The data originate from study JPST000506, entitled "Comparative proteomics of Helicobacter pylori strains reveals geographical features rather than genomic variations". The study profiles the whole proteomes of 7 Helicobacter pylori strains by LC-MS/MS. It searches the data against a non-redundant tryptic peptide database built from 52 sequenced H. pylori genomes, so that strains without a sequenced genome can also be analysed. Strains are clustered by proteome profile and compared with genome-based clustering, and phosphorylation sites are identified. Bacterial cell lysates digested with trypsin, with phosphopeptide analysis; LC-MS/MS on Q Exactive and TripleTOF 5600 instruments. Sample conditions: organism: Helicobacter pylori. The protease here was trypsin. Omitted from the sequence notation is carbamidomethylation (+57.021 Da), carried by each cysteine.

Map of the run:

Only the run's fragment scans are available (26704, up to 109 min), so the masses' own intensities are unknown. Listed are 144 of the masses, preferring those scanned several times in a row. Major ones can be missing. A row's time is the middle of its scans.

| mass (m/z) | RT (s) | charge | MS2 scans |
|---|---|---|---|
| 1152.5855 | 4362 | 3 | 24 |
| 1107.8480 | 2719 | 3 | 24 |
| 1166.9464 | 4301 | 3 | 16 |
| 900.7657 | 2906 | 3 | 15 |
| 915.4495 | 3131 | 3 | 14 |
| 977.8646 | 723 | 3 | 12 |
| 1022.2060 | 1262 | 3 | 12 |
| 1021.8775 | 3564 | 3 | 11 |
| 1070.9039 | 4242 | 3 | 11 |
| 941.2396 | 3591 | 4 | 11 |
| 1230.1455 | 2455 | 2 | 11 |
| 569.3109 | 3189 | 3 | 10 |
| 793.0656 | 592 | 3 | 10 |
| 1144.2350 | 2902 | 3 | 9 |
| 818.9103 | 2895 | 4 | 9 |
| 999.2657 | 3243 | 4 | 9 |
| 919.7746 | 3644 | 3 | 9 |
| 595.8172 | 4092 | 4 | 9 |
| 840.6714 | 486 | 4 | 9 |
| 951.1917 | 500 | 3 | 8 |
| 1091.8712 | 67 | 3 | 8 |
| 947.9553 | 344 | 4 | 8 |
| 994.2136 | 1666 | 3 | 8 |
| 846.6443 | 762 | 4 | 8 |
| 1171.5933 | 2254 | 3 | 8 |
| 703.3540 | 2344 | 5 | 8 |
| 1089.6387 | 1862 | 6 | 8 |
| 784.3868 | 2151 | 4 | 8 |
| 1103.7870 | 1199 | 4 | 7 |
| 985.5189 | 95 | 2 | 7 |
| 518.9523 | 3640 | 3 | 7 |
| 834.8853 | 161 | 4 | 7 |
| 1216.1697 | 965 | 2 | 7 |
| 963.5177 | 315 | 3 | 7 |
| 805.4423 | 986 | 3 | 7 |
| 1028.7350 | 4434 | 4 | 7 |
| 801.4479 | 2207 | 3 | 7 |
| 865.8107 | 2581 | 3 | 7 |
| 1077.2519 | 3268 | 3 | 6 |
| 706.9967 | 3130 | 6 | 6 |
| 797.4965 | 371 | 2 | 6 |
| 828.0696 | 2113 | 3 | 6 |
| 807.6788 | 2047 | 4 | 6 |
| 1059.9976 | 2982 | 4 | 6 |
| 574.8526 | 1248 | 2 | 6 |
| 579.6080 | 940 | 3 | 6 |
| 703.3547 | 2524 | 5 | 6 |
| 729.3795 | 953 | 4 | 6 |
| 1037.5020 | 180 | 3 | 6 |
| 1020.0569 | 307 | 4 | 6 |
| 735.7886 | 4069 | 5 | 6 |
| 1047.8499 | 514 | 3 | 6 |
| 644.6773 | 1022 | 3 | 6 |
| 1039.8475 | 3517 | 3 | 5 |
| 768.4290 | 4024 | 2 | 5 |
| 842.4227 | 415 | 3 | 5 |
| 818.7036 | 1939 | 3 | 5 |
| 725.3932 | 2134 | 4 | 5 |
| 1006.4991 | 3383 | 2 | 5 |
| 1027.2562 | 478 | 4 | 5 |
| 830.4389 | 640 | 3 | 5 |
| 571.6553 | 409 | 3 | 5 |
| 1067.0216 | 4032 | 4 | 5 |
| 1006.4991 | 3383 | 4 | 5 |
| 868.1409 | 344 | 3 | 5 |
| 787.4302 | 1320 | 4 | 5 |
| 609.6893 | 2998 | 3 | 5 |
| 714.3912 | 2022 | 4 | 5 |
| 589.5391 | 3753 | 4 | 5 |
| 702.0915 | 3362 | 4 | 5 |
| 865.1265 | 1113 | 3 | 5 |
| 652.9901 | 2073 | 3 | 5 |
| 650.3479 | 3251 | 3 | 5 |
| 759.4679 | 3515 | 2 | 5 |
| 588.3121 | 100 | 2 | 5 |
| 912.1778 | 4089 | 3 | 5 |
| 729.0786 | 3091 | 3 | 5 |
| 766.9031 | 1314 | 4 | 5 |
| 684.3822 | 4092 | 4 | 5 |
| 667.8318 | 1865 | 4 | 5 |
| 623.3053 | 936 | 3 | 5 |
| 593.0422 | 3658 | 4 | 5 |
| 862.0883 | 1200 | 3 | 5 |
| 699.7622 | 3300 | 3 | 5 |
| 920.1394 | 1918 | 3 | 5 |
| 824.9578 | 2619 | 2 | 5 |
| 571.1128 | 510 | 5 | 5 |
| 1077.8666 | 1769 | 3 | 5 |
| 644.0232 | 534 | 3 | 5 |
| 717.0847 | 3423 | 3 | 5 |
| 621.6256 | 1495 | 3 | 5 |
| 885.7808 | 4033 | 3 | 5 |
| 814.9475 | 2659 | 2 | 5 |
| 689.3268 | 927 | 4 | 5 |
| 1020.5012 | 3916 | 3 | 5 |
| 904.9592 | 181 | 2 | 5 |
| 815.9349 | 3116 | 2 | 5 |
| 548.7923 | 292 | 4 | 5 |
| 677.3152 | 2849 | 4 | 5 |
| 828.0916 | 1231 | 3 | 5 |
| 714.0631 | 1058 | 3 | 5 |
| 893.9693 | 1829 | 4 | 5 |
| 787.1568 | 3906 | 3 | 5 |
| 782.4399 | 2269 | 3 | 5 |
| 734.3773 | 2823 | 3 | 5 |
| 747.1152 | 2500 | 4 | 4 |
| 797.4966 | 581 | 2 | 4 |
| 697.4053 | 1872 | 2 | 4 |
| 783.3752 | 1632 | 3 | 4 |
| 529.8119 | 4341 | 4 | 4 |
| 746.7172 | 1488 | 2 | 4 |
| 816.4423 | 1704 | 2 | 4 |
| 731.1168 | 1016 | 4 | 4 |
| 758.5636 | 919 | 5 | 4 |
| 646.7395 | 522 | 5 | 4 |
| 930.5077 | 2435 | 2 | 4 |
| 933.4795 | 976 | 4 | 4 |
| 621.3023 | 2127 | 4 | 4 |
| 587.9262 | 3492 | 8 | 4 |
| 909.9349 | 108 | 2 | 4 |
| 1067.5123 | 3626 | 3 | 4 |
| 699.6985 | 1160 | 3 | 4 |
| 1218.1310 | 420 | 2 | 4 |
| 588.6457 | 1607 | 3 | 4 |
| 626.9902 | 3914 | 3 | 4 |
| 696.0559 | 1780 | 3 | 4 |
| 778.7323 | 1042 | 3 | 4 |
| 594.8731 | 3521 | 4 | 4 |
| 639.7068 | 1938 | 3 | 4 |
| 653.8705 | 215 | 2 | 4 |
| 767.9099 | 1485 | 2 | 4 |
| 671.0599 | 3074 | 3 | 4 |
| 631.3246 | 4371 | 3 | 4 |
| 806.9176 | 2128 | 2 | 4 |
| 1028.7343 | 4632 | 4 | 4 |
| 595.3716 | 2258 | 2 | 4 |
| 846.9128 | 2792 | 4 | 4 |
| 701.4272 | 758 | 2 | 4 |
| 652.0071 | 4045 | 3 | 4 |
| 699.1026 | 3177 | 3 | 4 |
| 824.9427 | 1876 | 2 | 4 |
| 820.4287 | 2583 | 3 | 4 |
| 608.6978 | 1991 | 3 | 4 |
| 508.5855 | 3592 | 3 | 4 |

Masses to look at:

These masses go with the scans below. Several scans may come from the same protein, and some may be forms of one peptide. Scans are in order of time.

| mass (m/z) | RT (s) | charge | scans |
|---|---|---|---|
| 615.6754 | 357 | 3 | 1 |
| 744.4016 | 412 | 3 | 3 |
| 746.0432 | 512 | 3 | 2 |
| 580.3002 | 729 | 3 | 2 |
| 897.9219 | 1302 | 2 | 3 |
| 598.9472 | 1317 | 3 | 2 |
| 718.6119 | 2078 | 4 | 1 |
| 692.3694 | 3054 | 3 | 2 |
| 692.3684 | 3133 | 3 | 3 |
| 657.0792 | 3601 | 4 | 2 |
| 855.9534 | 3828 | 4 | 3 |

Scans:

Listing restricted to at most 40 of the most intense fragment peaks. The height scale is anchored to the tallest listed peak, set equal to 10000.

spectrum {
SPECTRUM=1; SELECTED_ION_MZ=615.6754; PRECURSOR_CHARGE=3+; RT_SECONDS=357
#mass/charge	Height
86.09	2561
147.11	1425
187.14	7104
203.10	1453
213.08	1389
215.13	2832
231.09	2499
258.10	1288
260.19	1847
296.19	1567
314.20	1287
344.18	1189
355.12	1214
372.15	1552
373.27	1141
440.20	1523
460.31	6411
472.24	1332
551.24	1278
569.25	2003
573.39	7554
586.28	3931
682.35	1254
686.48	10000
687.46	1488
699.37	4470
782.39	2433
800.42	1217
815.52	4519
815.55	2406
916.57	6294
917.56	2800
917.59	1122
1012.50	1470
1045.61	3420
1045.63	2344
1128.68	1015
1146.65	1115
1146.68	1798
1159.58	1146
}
Peak annotations:
686.48: y6
573.39: y5
460.31: y4
916.57: y8
815.52: y7
699.37: b6
586.28: b5
1045.61: y9
86.09: Imm-L/I
782.39: b7-H2O
569.25: b5-NH3
1012.50: b9-H2O
472.24: b4
682.35: b6-NH3
800.42: b7
344.18: ITE internal
373.27: y3
1146.65: y10
Proposed peptide: TLQENITETELLSLIK
Match confidence: 99%
Could also be: none close
Protein: a variant or close relative of Bifunctional protein FolD (folD, P56467)

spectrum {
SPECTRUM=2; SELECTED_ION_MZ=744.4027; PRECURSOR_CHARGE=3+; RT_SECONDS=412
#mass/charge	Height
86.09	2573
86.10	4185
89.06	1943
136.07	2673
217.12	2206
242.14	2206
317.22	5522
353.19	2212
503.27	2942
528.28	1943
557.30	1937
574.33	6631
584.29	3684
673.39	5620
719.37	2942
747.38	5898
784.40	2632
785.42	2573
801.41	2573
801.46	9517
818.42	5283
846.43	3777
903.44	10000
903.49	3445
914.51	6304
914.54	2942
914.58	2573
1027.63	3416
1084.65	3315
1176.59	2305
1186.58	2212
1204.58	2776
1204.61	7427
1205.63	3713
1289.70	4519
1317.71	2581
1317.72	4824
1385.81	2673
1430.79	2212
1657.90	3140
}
Peak annotations:
903.44: b8
801.46: y8
1204.61: b11
574.33: y6
747.38: b6
673.39: y7
317.22: y3
1289.70: a12
86.10: Imm-L/I
846.43: b7
584.29: b5
1027.63: y10
1084.65: y11
1657.90: b15
719.37: a6
914.54: y9
1385.81: y14
1317.71: b12
1186.58: b11-H2O
1430.79: b13
557.30: y6-NH3
Proposed peptide: RLGPCYVGPFGLLQVAADGIK
Match confidence: 99%
Could also be: none close
Protein: NADH-quinone oxidoreductase subunit H (nuoH, O25857)

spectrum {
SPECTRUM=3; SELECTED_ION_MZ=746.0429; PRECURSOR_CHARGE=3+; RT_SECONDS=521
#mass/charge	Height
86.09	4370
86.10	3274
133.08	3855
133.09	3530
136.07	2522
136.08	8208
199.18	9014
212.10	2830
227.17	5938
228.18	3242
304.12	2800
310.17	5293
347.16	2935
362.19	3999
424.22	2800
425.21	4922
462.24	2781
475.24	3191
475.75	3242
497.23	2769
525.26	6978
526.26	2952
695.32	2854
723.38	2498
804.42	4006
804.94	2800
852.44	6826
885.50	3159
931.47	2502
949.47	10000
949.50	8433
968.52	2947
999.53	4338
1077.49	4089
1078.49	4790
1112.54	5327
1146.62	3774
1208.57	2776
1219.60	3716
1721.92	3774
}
Peak annotations:
136.08: Imm-Y
310.17: y2
999.53: y7
804.42: y13++
362.19: y5++
1146.62: y8
1219.60: b12-H2O
968.52: y16++
424.22: y3
462.24: PGVHA internal
497.23: b5-H2O
723.38: y5
Proposed peptide: N[Deamidated]GQTINPGVHAFYIIWNYK
Match confidence: 85%
Could also be: none close
Protein: Outer membrane beta-barrel protein HofF (hofF, A0AB37V2W3)

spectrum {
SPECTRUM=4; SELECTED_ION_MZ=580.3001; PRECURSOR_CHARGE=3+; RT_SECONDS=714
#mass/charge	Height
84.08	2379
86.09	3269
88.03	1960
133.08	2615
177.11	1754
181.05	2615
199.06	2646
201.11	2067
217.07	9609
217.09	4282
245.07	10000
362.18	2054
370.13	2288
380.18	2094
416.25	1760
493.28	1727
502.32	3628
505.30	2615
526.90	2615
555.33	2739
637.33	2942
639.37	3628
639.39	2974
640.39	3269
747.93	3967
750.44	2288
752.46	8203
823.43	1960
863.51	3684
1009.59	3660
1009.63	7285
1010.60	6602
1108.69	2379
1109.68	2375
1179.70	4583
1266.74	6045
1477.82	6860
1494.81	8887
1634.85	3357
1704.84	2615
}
Peak annotations:
1494.81: y14
752.46: y6
1477.82: y14-NH3
1266.74: y12
1179.70: y11
1009.59: y9
502.32: y4
639.39: y5
505.30: y9++
1108.69: y10
Proposed peptide: DENNSAVGSLLHELLK
Match confidence: 55%
Could also be: DENNSAVGSLIHELLK, 40%
Protein: a variant or close relative of Exonuclease (HGK51_01825, A0ABD7CBT4)

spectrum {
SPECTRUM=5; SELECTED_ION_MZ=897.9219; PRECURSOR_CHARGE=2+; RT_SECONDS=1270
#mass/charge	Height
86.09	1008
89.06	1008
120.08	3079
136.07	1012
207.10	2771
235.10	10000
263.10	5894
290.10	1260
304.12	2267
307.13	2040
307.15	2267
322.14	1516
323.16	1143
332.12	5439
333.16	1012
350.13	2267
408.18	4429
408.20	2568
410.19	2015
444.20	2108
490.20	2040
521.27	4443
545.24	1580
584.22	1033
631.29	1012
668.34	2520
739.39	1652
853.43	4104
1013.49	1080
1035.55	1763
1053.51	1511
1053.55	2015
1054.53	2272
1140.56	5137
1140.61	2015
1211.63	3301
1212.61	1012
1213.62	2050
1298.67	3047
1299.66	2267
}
Peak annotations:
235.10: a2
332.12: b3-H2O
1140.56: y10
521.27: y4
853.43: y7
408.20: y3
668.34: y5
307.15: y2
350.13: b3
1053.55: y9
1035.55: y9-H2O
739.39: y6
322.14: a3
333.16: NAF internal
Proposed peptide: DFSFSASSLNAFLTCK
Match confidence: 99%
Could also be: none close
Protein: Exonuclease (HGK51_01825, A0ABD7CBT4)

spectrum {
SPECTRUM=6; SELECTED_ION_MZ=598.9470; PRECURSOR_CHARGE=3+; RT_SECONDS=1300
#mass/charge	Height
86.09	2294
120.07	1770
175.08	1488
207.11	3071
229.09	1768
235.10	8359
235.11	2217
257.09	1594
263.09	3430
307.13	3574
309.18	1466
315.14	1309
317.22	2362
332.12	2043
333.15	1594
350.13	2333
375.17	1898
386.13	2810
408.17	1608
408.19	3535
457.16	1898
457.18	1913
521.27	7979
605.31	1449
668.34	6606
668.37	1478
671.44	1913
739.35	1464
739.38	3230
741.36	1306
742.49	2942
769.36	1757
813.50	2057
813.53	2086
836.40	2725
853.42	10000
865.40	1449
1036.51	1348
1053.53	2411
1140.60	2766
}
The same neutral mass as scan 5, at another charge. Shared peaks include that scan's y3, y4, y5, y6, y7 and y9.
Peak annotations:
853.42: y7
521.27: y4
668.34: y5
408.19: y3
739.38: y6
836.40: y7-NH3
1053.53: y9
235.11: a2
332.12: b3-H2O
375.17: LTC internal
1036.51: y9-NH3
Proposed peptide: DFSFSASSLNAFLTCK
Match confidence: 90%
Could also be: none close
Protein: Exonuclease (HGK51_01825, A0ABD7CBT4)

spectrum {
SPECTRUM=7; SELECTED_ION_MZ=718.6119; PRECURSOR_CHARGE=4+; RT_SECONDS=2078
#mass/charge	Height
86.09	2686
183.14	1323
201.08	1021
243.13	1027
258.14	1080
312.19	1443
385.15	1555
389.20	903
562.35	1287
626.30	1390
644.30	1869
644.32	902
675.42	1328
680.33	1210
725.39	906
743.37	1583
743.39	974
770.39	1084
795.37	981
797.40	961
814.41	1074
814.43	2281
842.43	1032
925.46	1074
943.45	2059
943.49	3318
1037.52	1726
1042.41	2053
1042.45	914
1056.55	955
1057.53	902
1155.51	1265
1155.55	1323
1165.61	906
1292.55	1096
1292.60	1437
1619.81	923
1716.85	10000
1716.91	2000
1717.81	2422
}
Peak annotations:
1716.85: y14
86.09: Imm-L/I
943.45: b8
1042.41: y8
1716.91: b15
644.30: b5
743.37: b6
385.15: b3-NH3
626.30: b5-H2O
675.42: PITLHL internal
1155.51: y9
680.33: y5
1292.55: y10
814.41: b7
925.46: b8-H2O
795.37: y6
743.39: y19+++
1056.55: b9
1619.81: y13
Proposed peptide: QCLLEVAELVPITLHLSCDQYNQK
Match confidence: 99%
Could also be: none close
Protein: Exonuclease (HGK51_01825, A0ABD7CBT4)

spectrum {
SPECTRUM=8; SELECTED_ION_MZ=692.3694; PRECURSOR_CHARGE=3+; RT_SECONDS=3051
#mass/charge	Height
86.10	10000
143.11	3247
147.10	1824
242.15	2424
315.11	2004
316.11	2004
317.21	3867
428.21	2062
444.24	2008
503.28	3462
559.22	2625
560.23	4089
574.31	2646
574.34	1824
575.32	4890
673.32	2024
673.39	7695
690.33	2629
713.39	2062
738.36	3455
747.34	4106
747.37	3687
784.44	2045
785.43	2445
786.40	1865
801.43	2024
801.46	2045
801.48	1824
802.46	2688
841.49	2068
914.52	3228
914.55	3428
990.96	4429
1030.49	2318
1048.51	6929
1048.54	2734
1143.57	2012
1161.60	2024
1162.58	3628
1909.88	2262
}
Against scan 2, this peptide measures about 156.10 Da lighter. Recurring here: that scan's y3, y6 and y7. Moved by the same mass: that scan's b7 to 690.33 (b6 here), b8 to 747.34 (b7 here), b11 to 1048.51 (b10 here), b12 to 1161.60 (b11 here).
Peak annotations:
86.10: Imm-L/I
673.39: y7
1048.51: b10
747.34: b7
317.21: y3
503.28: y5
914.52: y9
574.31: y6
690.33: b6
1030.49: b10-H2O
801.43: y8
1161.60: b11
1143.57: b11-H2O
Proposed peptide: LGPCYVGPFGLLQVAADGIK
Match confidence: 90%
Could also be: none close
Protein: NADH-quinone oxidoreductase subunit H (nuoH, O25857)

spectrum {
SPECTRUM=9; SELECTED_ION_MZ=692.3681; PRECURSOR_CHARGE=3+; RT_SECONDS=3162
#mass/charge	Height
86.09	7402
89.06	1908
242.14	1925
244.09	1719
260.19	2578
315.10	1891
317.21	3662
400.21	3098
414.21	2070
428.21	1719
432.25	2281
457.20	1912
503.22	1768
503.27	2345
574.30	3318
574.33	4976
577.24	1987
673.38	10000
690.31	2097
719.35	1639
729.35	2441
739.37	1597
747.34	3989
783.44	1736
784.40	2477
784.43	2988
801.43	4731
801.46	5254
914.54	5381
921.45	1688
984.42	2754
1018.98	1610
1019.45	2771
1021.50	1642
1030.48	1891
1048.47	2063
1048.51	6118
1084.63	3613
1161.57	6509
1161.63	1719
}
The same precursor as scan 8, but 2 min later. The peaks in common include scan 8's b7, b10, b11, y5, y6, y7 and y9.
Peak annotations:
673.38: y7
86.09: Imm-L/I
1161.57: b11
1048.51: b10
914.54: y9
801.46: y8
574.33: y6
747.34: b7
1084.63: y11
784.43: y8-NH3
260.19: y2
729.35: b7-H2O
503.27: y5
432.25: y4
690.31: b6
577.24: PCYVG internal
1030.48: b10-H2O
783.44: y8-H2O
244.09: ADG internal
719.35: a7
Proposed peptide: LGPCYVGPFGLLQVAADGIK
Match confidence: 99%
Could also be: none close
Protein: NADH-quinone oxidoreductase subunit H (nuoH, O25857)

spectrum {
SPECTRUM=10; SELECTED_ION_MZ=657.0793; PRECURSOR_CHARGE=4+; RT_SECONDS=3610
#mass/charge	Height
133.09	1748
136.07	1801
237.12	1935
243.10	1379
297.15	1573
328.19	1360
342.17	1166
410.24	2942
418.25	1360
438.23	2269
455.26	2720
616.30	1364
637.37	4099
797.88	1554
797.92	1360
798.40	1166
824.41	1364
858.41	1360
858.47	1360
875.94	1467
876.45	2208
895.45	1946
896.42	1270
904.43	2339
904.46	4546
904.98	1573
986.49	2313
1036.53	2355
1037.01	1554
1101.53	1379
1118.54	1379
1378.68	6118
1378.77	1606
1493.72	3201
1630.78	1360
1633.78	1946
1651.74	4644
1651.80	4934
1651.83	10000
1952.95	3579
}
Peak annotations:
1378.68: y10
1651.80: y13
904.46: y15++
637.37: b7-H2O
1952.95: y16-H2O
1493.72: y11
455.26: b5
876.45: y14++ isotope
895.45: y15-H2O++
1633.78: y13-H2O
797.88: y12++
875.94: y14++
1118.54: y8
824.41: y6-NH3
418.25: y3
Proposed peptide: VGANLVTYGVGTDFLYNFFERSR
Match confidence: 90%
Could also be: none close
Protein: a variant or close relative of Outer membrane protein (EGM89_03375, A0AB74KM56)

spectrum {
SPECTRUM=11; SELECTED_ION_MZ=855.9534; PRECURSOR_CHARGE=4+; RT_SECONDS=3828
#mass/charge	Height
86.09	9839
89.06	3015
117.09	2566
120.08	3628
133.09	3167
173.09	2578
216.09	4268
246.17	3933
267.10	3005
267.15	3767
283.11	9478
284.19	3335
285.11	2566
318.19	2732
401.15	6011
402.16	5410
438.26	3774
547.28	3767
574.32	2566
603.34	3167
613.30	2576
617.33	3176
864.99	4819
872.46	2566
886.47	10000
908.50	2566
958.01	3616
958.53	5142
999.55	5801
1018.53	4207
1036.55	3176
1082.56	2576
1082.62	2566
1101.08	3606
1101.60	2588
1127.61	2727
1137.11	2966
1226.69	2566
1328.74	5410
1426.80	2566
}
Peak annotations:
886.47: y8
999.55: y9
864.99: y16++
1018.53: b10-H2O
958.01: y17++
1101.08: y20++
1036.55: b10
1127.61: y21-H2O++
908.50: b9
1226.69: y11
1426.80: y13
Proposed peptide: TTIGLFFGAQIAGQTWSTNVTNLLSGQRPDVK
Match confidence: 90%
Could also be: none close
Protein: Outer membrane protein (EGM89_03375, A0AB74KM56)

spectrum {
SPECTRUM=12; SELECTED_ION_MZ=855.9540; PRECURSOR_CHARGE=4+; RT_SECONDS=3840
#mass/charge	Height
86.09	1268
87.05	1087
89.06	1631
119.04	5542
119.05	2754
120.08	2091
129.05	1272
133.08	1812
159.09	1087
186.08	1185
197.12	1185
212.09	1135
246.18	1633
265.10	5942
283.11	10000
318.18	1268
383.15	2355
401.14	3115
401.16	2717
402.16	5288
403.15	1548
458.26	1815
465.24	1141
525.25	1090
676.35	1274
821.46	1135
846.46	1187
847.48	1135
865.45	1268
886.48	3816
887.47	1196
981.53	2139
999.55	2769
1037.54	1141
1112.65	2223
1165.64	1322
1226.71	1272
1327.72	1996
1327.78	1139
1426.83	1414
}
Peak annotations:
886.48: y8
999.55: y9
1112.65: y10
981.53: y9-H2O
120.08: Imm-F
1327.72: y12
458.26: y4
246.18: y2
821.46: y15++
Proposed peptide: TTIGLFFGAQIAGQTWSTNVTNLLSGQRPDVK
Match confidence: 60%
Could also be: none close
Protein: Outer membrane protein (EGM89_03375, A0AB74KM56), if the peptide is right

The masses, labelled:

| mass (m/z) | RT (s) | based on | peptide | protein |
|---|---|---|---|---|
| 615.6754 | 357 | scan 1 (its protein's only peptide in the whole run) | TLQENITETELLSLIK | a variant or close relative of folD (rests on one peptide) |
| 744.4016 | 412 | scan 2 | RLGPCYVGPFGLLQVAADGIK | nuoH |
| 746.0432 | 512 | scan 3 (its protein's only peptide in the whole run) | N[Deamidated]GQTINPGVHAFYIIWNYK | hofF (rests on one peptide) |
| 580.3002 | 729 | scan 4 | DENNSAVGSLLHELLK (I or L uncertain) | a variant or close relative of Exonuclease (A0ABD7CBT4) |
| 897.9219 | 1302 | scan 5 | DFSFSASSLNAFLTCK | Exonuclease (A0ABD7CBT4) |
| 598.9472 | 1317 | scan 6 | DFSFSASSLNAFLTCK | Exonuclease (A0ABD7CBT4) |
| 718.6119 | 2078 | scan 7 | QCLLEVAELVPITLHLSCDQYNQK | Exonuclease (A0ABD7CBT4) |
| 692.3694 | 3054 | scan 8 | LGPCYVGPFGLLQVAADGIK | nuoH |
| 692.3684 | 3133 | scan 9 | LGPCYVGPFGLLQVAADGIK | nuoH |
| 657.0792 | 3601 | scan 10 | VGANLVTYGVGTDFLYNFFERSR | a variant or close relative of Outer membrane protein (A0AB74KM56) |
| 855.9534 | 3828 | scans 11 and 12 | TTIGLFFGAQIAGQTWSTNVTNLLSGQRPDVK | Outer membrane protein (A0AB74KM56) |

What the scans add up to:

- Scans 2, 8 and 9: 2 peptides of NADH-quinone oxidoreductase subunit H (nuoH, O25857). These scans cover residues 40-60 of its 329 residues.
- Scans 4, 5, 6 and 7: 3 peptides of Exonuclease (HGK51_01825, A0ABD7CBT4) or of its close relatives.
- Scans 10 and 11: 2 peptides of Outer membrane protein (EGM89_03375, A0AB74KM56) or of its close relatives. Scan 12 may belong here too.